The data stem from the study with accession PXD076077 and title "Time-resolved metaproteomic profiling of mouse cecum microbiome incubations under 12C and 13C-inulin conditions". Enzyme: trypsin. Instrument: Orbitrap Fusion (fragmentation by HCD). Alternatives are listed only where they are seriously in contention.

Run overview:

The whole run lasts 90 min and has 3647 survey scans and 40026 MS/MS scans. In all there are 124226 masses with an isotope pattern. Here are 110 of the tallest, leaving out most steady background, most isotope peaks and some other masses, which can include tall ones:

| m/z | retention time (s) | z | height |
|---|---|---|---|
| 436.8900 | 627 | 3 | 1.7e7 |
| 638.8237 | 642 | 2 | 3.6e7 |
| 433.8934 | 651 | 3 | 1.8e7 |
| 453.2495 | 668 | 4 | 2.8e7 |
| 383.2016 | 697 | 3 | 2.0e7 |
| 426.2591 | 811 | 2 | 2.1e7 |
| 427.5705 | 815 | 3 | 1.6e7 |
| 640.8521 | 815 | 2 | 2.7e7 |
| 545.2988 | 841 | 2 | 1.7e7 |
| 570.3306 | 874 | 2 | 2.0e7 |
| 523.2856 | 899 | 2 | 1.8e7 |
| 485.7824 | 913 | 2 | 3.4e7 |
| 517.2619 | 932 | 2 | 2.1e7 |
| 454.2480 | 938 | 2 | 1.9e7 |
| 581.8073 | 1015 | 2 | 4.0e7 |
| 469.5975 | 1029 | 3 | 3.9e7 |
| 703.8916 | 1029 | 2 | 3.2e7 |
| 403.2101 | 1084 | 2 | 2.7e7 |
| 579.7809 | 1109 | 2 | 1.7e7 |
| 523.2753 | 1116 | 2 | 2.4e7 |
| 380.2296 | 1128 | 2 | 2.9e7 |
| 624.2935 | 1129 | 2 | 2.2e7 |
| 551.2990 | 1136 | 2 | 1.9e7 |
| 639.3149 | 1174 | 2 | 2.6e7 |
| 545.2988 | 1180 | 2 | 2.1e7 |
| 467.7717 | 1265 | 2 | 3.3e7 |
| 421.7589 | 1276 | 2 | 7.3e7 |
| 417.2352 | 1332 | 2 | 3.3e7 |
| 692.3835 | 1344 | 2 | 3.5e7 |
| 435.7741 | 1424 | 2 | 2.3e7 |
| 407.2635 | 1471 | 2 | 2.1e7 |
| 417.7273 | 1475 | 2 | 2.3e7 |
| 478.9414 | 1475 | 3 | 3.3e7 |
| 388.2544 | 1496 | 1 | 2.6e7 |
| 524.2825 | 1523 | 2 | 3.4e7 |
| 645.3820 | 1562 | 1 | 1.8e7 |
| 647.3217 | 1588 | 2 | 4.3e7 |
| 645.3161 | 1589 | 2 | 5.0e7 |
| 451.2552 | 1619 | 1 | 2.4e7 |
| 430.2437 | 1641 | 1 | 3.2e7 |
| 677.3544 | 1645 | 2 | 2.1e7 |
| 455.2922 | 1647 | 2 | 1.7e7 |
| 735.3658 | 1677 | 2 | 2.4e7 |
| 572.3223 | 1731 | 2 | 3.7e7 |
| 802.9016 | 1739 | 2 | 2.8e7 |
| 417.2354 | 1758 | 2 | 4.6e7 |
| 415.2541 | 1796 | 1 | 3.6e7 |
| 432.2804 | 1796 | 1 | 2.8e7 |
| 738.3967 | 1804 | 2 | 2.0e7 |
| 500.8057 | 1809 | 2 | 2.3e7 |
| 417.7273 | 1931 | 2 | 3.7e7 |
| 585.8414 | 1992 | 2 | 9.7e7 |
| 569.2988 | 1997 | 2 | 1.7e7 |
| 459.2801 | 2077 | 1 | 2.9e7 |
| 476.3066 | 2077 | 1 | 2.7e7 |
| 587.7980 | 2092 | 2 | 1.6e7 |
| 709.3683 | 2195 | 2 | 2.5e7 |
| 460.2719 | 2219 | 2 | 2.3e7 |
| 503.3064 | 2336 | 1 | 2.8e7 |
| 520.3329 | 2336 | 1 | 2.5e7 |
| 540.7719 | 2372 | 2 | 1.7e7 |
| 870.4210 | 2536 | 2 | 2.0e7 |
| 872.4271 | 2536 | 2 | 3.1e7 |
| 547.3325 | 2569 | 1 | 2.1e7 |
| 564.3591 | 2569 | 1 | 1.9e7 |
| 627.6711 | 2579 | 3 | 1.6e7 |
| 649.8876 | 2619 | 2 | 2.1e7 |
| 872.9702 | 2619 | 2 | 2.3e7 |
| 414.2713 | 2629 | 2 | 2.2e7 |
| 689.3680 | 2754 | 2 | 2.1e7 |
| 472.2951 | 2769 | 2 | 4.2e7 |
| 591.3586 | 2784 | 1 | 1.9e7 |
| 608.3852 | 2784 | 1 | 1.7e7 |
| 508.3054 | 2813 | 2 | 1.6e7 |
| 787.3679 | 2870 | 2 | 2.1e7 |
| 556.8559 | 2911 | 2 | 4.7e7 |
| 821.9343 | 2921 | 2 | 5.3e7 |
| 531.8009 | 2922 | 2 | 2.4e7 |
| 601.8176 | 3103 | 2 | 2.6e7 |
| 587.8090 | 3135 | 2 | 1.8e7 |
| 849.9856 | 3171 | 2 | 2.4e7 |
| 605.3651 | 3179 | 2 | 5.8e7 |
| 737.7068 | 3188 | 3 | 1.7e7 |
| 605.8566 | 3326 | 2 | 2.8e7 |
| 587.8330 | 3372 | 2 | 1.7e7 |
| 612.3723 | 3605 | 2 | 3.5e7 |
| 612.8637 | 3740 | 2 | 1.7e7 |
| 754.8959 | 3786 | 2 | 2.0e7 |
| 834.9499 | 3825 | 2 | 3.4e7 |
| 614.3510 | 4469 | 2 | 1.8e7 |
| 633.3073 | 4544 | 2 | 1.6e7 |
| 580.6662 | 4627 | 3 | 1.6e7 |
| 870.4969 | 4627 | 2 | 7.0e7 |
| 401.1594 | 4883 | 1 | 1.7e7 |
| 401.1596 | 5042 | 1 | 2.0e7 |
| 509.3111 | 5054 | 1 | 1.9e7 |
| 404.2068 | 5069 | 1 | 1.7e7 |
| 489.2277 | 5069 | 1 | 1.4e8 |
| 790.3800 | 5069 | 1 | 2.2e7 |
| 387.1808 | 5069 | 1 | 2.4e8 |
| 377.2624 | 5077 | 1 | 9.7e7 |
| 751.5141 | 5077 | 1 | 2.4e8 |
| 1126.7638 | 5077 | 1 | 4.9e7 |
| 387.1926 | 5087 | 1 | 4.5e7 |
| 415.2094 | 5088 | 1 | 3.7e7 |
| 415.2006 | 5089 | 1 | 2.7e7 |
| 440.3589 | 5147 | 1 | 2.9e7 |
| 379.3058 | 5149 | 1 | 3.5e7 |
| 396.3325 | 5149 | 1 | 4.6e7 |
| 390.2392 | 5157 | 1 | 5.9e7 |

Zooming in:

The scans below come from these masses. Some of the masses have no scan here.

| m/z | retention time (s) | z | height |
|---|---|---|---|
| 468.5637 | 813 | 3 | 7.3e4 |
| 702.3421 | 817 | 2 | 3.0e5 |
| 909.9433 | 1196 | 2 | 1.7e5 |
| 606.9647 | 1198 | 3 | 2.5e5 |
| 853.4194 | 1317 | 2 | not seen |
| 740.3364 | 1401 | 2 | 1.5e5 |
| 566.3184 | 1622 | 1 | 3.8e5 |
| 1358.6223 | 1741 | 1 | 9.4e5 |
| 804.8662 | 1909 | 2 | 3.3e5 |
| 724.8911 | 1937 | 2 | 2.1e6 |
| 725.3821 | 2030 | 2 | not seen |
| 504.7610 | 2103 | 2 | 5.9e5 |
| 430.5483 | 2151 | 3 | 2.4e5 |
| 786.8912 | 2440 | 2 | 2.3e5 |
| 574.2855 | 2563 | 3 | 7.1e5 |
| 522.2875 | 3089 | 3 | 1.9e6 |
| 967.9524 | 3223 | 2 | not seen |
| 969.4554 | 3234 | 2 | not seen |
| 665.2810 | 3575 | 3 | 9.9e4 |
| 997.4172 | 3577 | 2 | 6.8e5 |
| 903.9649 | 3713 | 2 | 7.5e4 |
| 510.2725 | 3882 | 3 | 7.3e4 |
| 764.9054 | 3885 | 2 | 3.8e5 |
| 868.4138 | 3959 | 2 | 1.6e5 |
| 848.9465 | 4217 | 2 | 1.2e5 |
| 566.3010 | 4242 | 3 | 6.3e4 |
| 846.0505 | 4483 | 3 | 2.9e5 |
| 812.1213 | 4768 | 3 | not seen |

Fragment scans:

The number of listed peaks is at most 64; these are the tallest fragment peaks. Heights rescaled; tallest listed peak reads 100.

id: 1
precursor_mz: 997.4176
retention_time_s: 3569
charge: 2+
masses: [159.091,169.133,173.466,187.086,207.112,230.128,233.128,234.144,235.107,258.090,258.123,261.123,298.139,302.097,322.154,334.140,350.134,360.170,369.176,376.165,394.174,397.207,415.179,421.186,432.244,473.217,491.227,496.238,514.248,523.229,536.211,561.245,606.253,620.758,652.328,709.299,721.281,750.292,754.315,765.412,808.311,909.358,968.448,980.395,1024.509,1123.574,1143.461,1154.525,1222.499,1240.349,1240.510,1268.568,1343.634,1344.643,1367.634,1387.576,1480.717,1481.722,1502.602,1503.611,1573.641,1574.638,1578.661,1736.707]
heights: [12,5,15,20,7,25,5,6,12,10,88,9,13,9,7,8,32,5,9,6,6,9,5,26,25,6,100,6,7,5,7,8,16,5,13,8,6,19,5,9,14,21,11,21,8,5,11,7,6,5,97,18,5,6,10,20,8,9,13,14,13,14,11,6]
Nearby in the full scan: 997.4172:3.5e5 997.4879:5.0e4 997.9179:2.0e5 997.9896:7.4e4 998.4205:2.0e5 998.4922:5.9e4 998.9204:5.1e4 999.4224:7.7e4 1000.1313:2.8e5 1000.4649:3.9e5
Leading candidate: AWYADFPYATSDDPC[+57.0215]SK
Probability correct: 99%
Fragment matches:
ion	m/z
y2	234.144
y3	394.174
y4	491.227
y5	606.253
y6	721.281
y7	808.311
y8	909.358
y9	980.395
y10	1143.461
y11	1240.510
y11^2+	620.758
y12	1387.576
y13	1502.602
y14	1573.641
y15	1736.707
b2	258.123
b3	421.186
b6	754.315
b13	1503.611
y3-H2O	376.165
y4-H2O	473.217
y11-H2O	1222.499
a2	230.128
internal-YA-CO	207.112
internal-PY-CO	233.128
internal-YA	235.107
internal-PC[+57.0215]	258.090
internal-PY	261.123
internal-ADF	334.140
internal-YAD	350.134
internal-WYAD	536.211
imm(W)	159.091
y14 isotope	1574.638

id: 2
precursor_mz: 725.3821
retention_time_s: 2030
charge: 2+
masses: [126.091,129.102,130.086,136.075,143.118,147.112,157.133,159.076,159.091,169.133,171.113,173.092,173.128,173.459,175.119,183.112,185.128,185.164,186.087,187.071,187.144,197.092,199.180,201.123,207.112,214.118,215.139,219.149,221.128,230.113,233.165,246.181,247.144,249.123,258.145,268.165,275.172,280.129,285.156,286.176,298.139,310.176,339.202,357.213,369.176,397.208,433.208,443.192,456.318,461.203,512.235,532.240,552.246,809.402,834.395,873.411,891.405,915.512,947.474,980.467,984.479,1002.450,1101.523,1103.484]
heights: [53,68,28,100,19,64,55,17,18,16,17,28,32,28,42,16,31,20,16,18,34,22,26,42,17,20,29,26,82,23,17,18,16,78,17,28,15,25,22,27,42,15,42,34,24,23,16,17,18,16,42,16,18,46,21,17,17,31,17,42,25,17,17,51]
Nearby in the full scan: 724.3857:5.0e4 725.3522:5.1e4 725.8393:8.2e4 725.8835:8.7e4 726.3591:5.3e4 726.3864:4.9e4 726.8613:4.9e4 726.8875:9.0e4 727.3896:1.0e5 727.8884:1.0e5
Leading candidate: AITAIGNPTVN[+0.9840]SYK
Probability correct: 99%
Fragment matches:
ion	m/z
y1	147.112
y2	310.176
y3	397.208
y4	512.235
y7	809.402
y9	980.467
b2	185.128
b3	286.176
b4	357.213
y1-H2O	129.102
y1-NH3	130.086
b3-H2O	268.165
b4-H2O	339.202
a2	157.133
internal-IGN	285.156
imm(Y)	136.075

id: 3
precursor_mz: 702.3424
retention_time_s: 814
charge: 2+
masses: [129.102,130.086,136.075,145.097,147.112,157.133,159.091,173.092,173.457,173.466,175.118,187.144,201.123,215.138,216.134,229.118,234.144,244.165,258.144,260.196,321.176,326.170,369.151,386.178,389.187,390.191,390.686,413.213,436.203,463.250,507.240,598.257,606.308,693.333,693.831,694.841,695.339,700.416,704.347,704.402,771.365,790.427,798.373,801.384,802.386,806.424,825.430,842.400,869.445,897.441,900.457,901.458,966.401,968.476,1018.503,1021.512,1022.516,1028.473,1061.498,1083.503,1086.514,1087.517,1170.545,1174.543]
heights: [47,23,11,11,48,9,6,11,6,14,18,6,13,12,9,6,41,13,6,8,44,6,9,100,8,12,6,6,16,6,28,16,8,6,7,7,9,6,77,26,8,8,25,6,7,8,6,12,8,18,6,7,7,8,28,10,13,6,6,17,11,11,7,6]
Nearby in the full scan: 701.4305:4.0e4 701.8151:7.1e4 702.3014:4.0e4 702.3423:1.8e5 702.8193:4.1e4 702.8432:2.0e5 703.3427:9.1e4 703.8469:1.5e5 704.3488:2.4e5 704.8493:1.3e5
Leading candidate: RGGDPDSLVADSSK
Probability correct: 99%
Fragment matches:
ion	m/z
y1	147.112
y2	234.144
y3	321.176
y4	436.203
y5	507.240
y6	606.308
y8	806.424
y10	1018.503
b4	386.178
b6	598.257
b8	798.373
b9	897.441
b10	968.476
b11	1083.503
b12	1170.545
y1-H2O	129.102
y1-NH3	130.086
y2-H2O	216.134
b4-NH3	369.151
b8-H2O^2+	390.686
a9	869.445
parent-H2O^2+	693.333
parent-NH3^2+	693.831
internal-SL	201.123

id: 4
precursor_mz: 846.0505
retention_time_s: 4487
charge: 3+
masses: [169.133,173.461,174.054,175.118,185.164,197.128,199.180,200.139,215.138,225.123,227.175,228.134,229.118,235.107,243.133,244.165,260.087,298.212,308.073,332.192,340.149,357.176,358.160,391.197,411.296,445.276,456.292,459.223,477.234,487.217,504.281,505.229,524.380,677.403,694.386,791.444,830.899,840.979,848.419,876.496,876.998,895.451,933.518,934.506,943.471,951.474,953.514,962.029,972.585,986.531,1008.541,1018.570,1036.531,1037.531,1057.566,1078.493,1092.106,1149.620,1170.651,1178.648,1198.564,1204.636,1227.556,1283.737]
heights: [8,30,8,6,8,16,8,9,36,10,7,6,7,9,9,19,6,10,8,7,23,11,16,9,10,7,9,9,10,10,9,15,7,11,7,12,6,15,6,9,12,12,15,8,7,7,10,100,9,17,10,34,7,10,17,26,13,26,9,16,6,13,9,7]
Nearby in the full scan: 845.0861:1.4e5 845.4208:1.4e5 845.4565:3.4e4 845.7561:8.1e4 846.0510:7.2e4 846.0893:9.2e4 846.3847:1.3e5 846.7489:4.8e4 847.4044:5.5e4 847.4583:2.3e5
Leading candidate: ADFVAC[+57.0215]SNPAYLDTYDMVQDLK
Probability correct: 60%
Fragment matches:
ion	m/z
y7	848.419
y10	1227.556

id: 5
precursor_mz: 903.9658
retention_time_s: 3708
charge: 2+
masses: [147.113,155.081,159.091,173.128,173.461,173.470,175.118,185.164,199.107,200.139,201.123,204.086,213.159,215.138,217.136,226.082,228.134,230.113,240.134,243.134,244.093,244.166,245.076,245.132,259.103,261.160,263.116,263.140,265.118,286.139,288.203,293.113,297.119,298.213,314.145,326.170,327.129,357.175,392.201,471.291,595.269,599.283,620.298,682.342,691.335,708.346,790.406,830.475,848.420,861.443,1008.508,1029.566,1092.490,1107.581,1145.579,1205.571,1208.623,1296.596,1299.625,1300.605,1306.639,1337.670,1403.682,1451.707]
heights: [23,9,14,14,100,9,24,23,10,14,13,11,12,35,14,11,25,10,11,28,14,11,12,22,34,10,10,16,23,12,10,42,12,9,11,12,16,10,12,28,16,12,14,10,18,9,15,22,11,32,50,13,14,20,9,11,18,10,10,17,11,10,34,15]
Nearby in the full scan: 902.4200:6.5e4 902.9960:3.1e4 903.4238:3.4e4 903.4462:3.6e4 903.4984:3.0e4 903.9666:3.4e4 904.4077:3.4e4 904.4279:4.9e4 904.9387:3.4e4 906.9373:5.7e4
Leading candidate: EIINETVFAVATQESR
Probability correct: 99%
Fragment matches:
ion	m/z
y1	175.118
y5	620.298
y6	691.335
y7	790.406
y8	861.443
y9	1008.508
y10	1107.581
y11	1208.623
y12	1337.670
y13	1451.707
b2	243.134
b6-H2O	682.342
a2	215.138
internal-INE	357.175

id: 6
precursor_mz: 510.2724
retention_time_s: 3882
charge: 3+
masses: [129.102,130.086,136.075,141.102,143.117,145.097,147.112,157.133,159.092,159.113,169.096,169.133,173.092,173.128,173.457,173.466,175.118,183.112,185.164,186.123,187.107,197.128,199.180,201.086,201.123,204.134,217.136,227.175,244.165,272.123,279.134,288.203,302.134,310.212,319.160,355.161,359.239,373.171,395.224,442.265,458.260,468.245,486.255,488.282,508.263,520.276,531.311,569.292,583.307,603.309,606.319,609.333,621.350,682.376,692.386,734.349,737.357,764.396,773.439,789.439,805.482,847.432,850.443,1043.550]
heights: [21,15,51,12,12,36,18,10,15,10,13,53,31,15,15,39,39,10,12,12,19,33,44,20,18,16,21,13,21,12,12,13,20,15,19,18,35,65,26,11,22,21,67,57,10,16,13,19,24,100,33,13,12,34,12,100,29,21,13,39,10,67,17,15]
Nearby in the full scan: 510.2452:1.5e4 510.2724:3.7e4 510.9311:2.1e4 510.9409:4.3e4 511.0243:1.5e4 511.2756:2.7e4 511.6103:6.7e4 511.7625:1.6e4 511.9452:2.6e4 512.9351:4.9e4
Leading candidate: TAEAIPVLMDEAIR
Probability correct: 99%
Fragment matches:
ion	m/z
y1	175.118
y2	288.203
y3	359.239
y4	488.282
y5	603.309
y6	734.349
y7	847.432
y9	1043.550
b2	173.092
b3	302.134
b4	373.171
b5	486.255
b6	583.307
b7	682.376
b4-H2O	355.161
b5-H2O	468.245
a2	145.097
a5	458.260
internal-PV-CO	169.133
internal-PV	197.128
internal-AE	201.086
internal-AEA	272.123
internal-IPV	310.212

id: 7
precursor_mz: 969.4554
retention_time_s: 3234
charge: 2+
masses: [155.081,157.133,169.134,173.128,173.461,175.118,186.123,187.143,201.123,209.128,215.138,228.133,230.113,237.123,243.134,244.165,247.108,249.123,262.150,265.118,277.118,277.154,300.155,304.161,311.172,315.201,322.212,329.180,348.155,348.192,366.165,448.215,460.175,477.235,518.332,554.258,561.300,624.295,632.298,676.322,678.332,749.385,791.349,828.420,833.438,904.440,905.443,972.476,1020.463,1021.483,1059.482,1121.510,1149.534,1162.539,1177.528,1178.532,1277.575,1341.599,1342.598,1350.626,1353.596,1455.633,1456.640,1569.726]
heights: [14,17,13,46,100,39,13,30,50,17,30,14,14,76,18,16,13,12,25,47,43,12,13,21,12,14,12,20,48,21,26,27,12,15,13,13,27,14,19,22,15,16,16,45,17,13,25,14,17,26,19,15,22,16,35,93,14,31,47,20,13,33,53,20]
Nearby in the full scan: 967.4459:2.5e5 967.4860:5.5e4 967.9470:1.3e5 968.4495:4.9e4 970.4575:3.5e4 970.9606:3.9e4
Leading candidate: TVFELADTDDPVAQEER picked at isotope +3
Probability correct: 75%
Fragment matches:
ion	m/z
y1	175.118
y2	304.161
y5	632.298
y7	828.420
b2	201.123
b3	348.192
b4	477.235
a2	173.128

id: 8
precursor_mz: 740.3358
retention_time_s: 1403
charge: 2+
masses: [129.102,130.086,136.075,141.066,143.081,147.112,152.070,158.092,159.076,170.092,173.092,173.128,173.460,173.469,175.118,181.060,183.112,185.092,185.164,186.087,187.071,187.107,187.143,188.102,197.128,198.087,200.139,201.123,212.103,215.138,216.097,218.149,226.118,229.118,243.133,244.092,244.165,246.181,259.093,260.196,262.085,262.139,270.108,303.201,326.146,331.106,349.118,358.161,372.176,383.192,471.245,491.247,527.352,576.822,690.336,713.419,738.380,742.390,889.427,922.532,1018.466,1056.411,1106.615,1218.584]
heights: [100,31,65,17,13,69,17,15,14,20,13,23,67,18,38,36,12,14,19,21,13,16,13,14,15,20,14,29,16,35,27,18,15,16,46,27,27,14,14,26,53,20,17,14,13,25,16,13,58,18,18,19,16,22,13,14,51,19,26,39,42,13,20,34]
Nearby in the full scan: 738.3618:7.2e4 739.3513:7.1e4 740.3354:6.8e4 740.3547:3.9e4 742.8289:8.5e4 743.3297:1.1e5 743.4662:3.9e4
Leading candidate: NM[+15.9949]SIEAQAEEVDK
Probability correct: 99%
Fragment matches:
ion	m/z
y1	147.112
y2	262.139
y6	690.336
y8	889.427
y9	1018.466
y11	1218.584
b2	262.085
b3	349.118
y1-H2O	129.102
y1-NH3	130.086
b2-CH4SO	198.087
b3-H2O	331.106
internal-EEV	358.161

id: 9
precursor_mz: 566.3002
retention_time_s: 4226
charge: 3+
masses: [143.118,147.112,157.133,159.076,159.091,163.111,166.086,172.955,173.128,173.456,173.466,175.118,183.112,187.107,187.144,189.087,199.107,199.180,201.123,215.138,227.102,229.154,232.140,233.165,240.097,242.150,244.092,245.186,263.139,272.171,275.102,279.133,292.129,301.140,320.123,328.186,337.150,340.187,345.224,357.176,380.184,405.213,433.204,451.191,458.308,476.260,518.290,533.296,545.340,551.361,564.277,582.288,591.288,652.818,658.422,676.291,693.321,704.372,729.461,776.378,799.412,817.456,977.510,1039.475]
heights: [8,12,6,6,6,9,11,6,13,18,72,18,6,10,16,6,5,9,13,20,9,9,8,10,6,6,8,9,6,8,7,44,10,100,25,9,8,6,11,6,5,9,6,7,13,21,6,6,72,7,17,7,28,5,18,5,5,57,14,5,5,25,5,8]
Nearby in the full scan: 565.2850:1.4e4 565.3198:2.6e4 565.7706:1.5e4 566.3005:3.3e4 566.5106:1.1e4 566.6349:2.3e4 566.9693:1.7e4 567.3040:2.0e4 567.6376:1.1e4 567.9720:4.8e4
Leading candidate: EPQNLEEQAISLIGR
Probability correct: 99%
Fragment matches:
ion	m/z
y1	175.118
y2	232.140
y3	345.224
y4	458.308
y5	545.340
y6	658.422
y7	729.461
b2	227.102
b5	582.288
b9	1039.475
b3-H2O	337.150
b4-H2O	451.191
b5-H2O	564.277
b6-H2O	693.321
a2	199.107
internal-NLE	357.176

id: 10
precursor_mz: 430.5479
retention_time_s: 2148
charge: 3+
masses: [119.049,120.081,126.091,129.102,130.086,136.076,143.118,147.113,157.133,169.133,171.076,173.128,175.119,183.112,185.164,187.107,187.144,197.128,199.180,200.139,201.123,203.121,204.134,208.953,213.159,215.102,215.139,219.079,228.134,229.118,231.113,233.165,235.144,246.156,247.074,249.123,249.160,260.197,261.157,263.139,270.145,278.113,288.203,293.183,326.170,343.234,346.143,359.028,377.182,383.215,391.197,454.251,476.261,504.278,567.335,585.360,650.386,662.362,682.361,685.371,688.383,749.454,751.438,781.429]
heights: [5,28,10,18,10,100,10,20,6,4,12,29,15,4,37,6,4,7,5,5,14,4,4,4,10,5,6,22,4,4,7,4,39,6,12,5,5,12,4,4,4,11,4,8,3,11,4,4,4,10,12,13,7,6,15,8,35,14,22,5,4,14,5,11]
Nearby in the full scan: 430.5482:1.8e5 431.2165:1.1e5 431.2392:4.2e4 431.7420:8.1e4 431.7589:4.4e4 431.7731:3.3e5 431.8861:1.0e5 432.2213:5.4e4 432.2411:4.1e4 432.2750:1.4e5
Leading candidate: YVDMVDLAHAR
Probability correct: 99%
Fragment matches:
ion	m/z
y1	175.119
y2	246.156
y3	383.215
y4	454.251
y5	567.335
y6	682.361
y7	781.429
b2	263.139
a2	235.144
internal-VDM	346.143
imm(Y)	136.076

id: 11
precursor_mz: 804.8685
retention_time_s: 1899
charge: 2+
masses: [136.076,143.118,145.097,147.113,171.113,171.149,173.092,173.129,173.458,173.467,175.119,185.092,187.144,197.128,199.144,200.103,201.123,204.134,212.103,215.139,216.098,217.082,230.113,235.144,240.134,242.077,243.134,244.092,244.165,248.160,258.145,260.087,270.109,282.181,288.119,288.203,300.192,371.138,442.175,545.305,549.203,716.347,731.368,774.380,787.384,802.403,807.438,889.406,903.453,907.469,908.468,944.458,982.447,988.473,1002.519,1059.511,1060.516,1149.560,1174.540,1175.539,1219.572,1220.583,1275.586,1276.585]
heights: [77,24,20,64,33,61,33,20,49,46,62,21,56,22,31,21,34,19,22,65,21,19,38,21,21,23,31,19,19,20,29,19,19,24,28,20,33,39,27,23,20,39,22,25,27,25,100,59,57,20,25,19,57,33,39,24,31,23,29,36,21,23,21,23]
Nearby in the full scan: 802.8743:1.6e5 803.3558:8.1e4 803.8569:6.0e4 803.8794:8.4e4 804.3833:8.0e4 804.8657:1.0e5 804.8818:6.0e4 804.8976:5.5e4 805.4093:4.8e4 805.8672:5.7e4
Leading candidate: EMQAM[+15.9949]VTAADQELR
Probability correct: 99%
Fragment matches:
ion	m/z
y1	175.119
y2	288.203
y4	545.305
y6	731.368
y7	802.403
y8	903.453
y9	1002.519
y10	1149.560
y11	1220.583
b3-H2O	371.138
b4-H2O	442.175

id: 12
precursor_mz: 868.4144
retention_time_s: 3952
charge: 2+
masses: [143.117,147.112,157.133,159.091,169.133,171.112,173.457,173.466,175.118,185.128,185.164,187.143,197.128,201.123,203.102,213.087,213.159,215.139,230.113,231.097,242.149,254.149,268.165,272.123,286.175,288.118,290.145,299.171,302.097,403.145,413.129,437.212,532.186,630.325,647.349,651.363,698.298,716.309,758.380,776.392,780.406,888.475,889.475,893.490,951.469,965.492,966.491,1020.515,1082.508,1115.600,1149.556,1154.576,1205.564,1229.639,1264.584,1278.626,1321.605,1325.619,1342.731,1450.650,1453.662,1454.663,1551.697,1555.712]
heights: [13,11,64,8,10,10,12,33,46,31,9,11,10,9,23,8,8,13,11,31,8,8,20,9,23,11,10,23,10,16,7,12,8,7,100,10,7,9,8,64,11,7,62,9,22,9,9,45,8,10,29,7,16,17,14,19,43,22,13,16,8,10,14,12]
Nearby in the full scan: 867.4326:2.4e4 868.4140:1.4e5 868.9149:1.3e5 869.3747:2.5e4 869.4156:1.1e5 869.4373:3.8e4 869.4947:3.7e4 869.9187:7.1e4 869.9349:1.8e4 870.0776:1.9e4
Leading candidate: AITEGDEMIEPLFDR
Probability correct: 99%
Fragment matches:
ion	m/z
y1	175.118
y2	290.145
y3	437.212
y5	647.349
y6	776.392
y7	889.475
y8	1020.515
y9	1149.556
y10	1264.584
y11	1321.605
y12	1450.650
y13	1551.697
b2	185.128
b3	286.175
b7	716.309
y5-NH3	630.325
y6-H2O	758.380
b3-H2O	268.165
b7-H2O	698.298
a2	157.133
internal-IT-CO	187.143
internal-IT-H2O	197.128
internal-TE-CO	203.102
internal-TE-H2O	213.087
internal-IT	215.139
internal-TE	231.097
internal-TEG	288.118
internal-EGD	302.097
internal-TEGD	403.145

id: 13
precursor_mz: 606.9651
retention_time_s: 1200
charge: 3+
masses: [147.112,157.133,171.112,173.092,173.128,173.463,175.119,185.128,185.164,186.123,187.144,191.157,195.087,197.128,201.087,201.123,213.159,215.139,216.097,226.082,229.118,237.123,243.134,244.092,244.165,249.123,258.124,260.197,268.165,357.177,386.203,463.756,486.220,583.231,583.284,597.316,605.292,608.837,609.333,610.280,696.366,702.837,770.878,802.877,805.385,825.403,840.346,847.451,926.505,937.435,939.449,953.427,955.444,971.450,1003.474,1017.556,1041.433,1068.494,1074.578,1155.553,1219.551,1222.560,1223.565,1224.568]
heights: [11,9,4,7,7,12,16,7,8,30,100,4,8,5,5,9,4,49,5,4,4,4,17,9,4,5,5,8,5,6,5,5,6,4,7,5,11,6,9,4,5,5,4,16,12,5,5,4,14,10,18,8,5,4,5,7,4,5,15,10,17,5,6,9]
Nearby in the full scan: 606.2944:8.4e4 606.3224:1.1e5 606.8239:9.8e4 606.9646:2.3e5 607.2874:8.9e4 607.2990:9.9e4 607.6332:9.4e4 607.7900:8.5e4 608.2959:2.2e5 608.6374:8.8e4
Leading candidate: TIAEGKPADM[+15.9949]EAAEELK
Probability correct: 90%
Fragment matches:
ion	m/z
y1	147.112
y2	260.197
y11	1219.551
y11^2+	610.280
y13^2+	702.837
y15^2+	802.877
b2	215.139
y11-CH4SO	1155.553
y15-CH4SO^2+	770.878
b2-H2O	197.128
b3-H2O	268.165
a2	187.144
internal-AEGK	386.203

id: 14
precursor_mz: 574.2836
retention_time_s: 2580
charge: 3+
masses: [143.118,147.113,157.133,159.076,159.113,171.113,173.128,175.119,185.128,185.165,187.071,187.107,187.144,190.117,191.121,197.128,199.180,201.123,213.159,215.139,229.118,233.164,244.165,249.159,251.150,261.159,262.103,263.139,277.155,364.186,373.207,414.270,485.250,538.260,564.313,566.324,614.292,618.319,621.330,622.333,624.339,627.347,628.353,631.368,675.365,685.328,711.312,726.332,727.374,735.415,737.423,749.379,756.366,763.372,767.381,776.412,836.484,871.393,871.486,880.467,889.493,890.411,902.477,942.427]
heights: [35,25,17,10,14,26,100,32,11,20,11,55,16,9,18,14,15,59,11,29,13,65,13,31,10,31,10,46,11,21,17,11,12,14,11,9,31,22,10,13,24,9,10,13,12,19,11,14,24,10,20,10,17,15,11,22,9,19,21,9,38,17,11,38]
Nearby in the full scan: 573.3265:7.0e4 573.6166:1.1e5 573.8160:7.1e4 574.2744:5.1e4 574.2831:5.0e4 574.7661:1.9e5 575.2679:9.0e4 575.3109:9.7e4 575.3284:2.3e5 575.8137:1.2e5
Leading candidate: unassigned

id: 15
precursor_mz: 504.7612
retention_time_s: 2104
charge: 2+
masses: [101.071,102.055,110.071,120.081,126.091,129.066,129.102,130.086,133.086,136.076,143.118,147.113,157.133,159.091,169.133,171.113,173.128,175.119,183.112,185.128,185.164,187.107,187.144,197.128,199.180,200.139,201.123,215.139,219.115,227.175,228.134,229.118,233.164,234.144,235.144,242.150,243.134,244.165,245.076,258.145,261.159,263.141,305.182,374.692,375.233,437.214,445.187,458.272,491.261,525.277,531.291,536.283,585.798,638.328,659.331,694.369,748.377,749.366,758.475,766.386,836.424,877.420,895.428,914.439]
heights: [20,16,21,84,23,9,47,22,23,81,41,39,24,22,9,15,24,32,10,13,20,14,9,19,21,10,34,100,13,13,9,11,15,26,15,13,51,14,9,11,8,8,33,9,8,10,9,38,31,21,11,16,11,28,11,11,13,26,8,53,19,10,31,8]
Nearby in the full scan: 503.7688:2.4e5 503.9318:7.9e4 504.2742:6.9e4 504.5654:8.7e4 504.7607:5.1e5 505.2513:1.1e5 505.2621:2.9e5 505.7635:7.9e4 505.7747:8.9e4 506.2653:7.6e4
Leading candidate: LEQFWASK
Probability correct: 99%
Fragment matches:
ion	m/z
y1	147.113
y2	234.144
y3	305.182
y4	491.261
y5	638.328
y6	766.386
y7	895.428
b2	243.134
y1-H2O	129.102
y1-NH3	130.086
y6-H2O	748.377
y6-NH3	749.366
y6-H2O^2+	374.692
y7-H2O	877.420
a2	215.139
imm(Q)	101.071
imm(E)	102.055
imm(F)	120.081
imm(W)	159.091

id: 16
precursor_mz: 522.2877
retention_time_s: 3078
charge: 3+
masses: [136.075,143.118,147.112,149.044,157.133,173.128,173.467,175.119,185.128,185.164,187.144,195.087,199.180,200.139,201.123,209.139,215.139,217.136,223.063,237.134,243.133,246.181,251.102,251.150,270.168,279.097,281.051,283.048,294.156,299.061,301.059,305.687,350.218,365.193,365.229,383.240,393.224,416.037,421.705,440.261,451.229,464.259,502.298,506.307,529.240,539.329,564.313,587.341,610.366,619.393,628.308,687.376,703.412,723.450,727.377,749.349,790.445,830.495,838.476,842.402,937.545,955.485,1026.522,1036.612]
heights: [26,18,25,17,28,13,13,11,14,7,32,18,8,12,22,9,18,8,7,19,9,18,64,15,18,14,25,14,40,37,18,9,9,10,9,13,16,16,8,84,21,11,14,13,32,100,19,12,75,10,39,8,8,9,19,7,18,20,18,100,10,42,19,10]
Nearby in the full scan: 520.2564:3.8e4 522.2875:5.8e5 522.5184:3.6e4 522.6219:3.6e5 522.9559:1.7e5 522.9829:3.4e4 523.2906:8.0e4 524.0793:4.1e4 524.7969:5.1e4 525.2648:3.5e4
Leading candidate: DYIHVVDLAVGHVK
Probability correct: 99%
Fragment matches:
ion	m/z
y1	147.112
y2	246.181
y3	383.240
y4	440.261
y5	539.329
y5^2+	270.168
y6	610.366
y6^2+	305.687
y7	723.450
y8	838.476
y9	937.545
y10	1036.612
y11^2+	587.341
b2	279.097
b4	529.240
b5	628.308
b6	727.377
b7	842.402
b7^2+	421.705
b8	955.485
b9	1026.522
y3-H2O	365.229
a2	251.102
internal-LA-CO	157.133
internal-LA	185.128
internal-GH	195.087
internal-HV-CO	209.139
internal-HV	237.134
internal-IH	251.150
internal-VGH	294.156
internal-IHV	350.218
internal-AVGH	365.193
internal-VGHV	393.224
internal-HVVD	451.229
imm(Y)	136.075

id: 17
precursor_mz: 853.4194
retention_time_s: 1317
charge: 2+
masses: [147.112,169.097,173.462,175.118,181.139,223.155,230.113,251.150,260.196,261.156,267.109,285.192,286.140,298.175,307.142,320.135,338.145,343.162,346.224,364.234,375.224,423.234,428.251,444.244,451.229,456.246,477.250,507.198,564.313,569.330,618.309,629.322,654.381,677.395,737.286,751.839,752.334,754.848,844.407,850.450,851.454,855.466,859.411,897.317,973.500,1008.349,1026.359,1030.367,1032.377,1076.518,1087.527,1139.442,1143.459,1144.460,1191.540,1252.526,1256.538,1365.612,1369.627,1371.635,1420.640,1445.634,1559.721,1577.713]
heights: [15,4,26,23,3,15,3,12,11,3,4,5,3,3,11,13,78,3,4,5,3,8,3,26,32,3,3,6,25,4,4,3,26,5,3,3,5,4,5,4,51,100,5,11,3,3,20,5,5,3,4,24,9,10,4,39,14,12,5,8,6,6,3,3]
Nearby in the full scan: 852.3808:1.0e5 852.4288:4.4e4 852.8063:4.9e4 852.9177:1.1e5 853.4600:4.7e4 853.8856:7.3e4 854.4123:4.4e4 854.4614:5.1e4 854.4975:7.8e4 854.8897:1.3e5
Leading candidate: KGVTQDTELDENDLK picked at isotope +1
Probability correct: 90%
Fragment matches:
ion	m/z
y1	147.112
y2	260.196
y3	375.224
y5	618.309
y9	1076.518
y10	1191.540
y12	1420.640
b3	285.192
b6	629.322
b8	859.411
b10	1087.527
b13	1445.634
y13-NH3^2+	751.839
y14-NH3	1559.721
b2-NH3	169.097
parent-NH3^2+	844.407
y13-NH3^2+ isotope	752.334

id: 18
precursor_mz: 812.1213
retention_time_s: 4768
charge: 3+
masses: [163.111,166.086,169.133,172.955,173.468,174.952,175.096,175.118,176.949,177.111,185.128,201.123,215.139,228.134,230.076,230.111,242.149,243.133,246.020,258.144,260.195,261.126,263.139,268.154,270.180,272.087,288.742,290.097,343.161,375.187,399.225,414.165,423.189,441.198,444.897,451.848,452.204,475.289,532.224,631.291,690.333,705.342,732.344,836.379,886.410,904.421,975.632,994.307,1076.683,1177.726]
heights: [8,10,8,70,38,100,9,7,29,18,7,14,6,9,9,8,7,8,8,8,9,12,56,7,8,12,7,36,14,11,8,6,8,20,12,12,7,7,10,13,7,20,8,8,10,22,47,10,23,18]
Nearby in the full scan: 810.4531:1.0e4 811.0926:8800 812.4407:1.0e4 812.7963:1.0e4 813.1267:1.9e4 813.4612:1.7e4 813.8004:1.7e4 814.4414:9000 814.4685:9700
Leading candidate: SSDIEVVAIN[+0.9840]DLTTPALLAHLLK
Probability correct: 80%
Runners-up: SSDIEVVAINDLTTPALLAHLLK picked at isotope +1 (prob. 10%)
Fragment matches (top candidate):
ion	m/z
y2	260.195
y9	975.632
y10	1076.683
y11	1177.726
b3	290.097
b5	532.224
b6	631.291
b3-H2O	272.087
internal-VVA	270.180
internal-EVVA	399.225

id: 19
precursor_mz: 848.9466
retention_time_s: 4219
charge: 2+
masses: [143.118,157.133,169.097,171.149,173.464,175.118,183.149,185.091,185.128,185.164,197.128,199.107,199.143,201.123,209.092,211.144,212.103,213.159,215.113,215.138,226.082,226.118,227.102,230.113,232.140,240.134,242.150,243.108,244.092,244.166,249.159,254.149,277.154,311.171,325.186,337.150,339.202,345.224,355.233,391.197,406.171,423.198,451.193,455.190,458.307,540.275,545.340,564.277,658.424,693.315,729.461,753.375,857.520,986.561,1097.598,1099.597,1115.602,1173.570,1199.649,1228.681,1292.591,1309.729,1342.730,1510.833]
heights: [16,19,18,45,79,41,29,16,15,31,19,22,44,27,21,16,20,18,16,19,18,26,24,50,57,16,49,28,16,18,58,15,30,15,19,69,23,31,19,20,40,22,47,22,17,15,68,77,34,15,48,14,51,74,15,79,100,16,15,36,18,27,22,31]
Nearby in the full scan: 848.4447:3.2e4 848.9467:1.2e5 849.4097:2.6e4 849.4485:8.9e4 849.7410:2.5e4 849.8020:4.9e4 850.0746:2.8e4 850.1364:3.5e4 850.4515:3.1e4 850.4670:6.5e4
Same neutral mass as scan 9, in a different charge state and at about the same time. Recurring here: scan 9's b2, y1, y2, y3, y4, y5, y6 and y7.
Leading candidate: EPQNLEEQAISLIGR
Probability correct: 99%
Fragment matches:
ion	m/z
y1	175.118
y2	232.140
y3	345.224
y4	458.307
y5	545.340
y6	658.424
y7	729.461
y8	857.520
y9	986.561
y10	1115.602
y11	1228.681
y12	1342.730
b2	227.102
y2-NH3	215.113
y10-H2O	1097.598
b2-H2O	209.092
b3-H2O	337.150
b4-H2O	451.193
b5-H2O	564.277
b6-H2O	693.315
a2	199.107
internal-AI-CO	157.133
internal-AI	185.128
internal-IS	201.123
internal-PQ	226.118
internal-QN	243.108

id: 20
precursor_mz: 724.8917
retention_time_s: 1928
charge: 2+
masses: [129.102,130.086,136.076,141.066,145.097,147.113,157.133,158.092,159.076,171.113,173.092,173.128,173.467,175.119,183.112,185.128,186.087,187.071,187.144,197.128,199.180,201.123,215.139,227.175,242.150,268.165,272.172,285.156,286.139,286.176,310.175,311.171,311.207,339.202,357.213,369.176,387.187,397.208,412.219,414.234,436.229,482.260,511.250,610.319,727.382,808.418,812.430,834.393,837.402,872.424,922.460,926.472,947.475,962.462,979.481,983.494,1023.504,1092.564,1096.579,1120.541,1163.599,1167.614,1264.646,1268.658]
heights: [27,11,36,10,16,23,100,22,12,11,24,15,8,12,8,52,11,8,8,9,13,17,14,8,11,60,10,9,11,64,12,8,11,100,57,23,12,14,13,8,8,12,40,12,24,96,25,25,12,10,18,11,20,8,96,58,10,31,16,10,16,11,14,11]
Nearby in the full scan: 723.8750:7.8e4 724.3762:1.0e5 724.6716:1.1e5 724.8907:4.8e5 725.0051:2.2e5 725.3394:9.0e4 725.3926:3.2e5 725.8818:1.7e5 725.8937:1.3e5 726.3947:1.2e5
Relative to scan 2, this peptide measures about 0.98 Da lighter. Shared peaks include that scan's b2, b3, b4, y1, y2 and y3. Shifted by that mass: that scan's y4 to 511.250, y7 to 808.418, y9 to 979.481.
Leading candidate: AITAIGNPTVNSYK
Probability correct: 99%
Fragment matches:
ion	m/z
y1	147.113
y2	310.175
y3	397.208
y4	511.250
y5	610.319
y7	808.418
y8	922.460
y9	979.481
y10	1092.564
y11	1163.599
y12	1264.646
b2	185.128
b3	286.176
b4	357.213
y1-H2O	129.102
y1-NH3	130.086
y9-NH3	962.462
b3-H2O	268.165
b4-H2O	339.202
a2	157.133
internal-TA-CO	145.097
internal-IG	171.113
internal-TA	173.092
internal-TV-CO	173.128
internal-TV-H2O	183.112
internal-IT-CO	187.144
internal-IT-H2O	197.128
internal-TV	201.123
internal-IT	215.139
internal-AIG	242.150
internal-IGN	285.156
internal-NPTV	412.219
imm(Y)	136.076
Another precursor seems to contribute: DAVTIIGGGDSTAAAK, 2+, precursor 723.88. Ions: b2 187.071, b3 286.139, b4 387.187, y10 834.393, y11 947.475

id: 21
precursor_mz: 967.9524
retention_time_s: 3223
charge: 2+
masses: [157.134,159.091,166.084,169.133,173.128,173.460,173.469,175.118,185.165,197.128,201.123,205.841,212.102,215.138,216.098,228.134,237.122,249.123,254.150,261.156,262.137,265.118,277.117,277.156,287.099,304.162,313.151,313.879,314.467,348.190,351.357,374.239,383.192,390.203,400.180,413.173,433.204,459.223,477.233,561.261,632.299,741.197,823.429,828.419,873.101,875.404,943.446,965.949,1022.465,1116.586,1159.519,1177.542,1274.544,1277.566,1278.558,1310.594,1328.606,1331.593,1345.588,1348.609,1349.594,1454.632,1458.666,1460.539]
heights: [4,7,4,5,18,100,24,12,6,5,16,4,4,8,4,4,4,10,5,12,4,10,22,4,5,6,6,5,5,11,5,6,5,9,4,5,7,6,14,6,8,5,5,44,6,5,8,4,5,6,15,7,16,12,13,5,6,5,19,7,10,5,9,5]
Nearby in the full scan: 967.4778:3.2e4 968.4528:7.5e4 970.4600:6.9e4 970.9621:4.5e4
Leading candidate: TVFELADTDDPVAQEER
Probability correct: 99%
Fragment matches:
ion	m/z
y1	175.118
y2	304.162
y3	433.204
y4	561.261
y5	632.299
y7	828.419
y8	943.446
y10	1159.519
y11	1274.544
y12	1345.588
y13	1458.666
b2	201.123
b3	348.190
b4	477.233
b4-H2O	459.223
a2	173.128
internal-DPVA	383.192
internal-FEL	390.203

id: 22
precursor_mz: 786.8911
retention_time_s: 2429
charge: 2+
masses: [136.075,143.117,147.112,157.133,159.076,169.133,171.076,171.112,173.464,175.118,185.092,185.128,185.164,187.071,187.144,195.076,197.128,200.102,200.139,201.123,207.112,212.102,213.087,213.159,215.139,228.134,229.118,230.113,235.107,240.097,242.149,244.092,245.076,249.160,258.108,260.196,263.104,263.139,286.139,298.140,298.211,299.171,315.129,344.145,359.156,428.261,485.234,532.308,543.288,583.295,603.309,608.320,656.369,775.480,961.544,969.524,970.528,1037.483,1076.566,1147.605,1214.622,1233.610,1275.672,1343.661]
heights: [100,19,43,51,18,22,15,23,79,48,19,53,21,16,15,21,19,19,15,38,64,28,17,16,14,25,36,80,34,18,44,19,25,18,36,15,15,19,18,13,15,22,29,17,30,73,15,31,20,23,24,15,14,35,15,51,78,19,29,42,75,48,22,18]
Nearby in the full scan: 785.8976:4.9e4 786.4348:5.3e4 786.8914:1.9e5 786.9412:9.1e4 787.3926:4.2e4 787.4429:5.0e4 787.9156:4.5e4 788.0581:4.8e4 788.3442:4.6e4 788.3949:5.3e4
Leading candidate: TQEPDDELISQAVK
Probability correct: 90%
Fragment matches:
ion	m/z
y1	147.112
y5	532.308
y11	1214.622
y12	1343.661
b2	230.113
b3	359.156
b2-H2O	212.102
b2-NH3	213.087

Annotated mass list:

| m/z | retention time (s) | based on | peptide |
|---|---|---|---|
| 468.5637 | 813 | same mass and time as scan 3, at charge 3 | RGGDPDSLVADSSK |
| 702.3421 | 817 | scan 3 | RGGDPDSLVADSSK |
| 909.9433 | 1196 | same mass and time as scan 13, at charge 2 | TIAEGKPADM[+15.9949]EAAEELK |
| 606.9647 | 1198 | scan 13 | TIAEGKPADM[+15.9949]EAAEELK |
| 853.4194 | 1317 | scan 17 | KGVTQDTELDENDLK picked at isotope +1 |
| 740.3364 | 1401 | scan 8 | NM[+15.9949]SIEAQAEEVDK |
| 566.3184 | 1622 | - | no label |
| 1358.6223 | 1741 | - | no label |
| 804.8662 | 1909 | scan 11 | EMQAM[+15.9949]VTAADQELR |
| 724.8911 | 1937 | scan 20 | AITAIGNPTVNSYK |
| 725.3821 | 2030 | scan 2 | AITAIGNPTVN[+0.9840]SYK |
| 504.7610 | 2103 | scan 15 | LEQFWASK |
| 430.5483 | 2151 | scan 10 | YVDMVDLAHAR |
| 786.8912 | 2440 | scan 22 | TQEPDDELISQAVK |
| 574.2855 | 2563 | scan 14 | no label |
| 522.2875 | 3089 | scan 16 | DYIHVVDLAVGHVK |
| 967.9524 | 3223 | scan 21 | TVFELADTDDPVAQEER |
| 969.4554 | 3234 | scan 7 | TVFELADTDDPVAQEER picked at isotope +3 (uncertain) |
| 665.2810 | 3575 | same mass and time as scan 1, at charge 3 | AWYADFPYATSDDPC[+57.0215]SK |
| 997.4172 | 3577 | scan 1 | AWYADFPYATSDDPC[+57.0215]SK |
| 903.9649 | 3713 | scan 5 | EIINETVFAVATQESR |
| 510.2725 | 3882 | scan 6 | TAEAIPVLMDEAIR |
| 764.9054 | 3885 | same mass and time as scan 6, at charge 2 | TAEAIPVLMDEAIR |
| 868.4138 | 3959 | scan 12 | AITEGDEMIEPLFDR |
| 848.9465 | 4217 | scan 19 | EPQNLEEQAISLIGR |
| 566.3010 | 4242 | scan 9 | EPQNLEEQAISLIGR |
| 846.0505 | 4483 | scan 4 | ADFVAC[+57.0215]SNPAYLDTYDMVQDLK (uncertain) |
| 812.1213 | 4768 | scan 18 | SSDIEVVAIN[+0.9840]DLTTPALLAHLLK (uncertain) |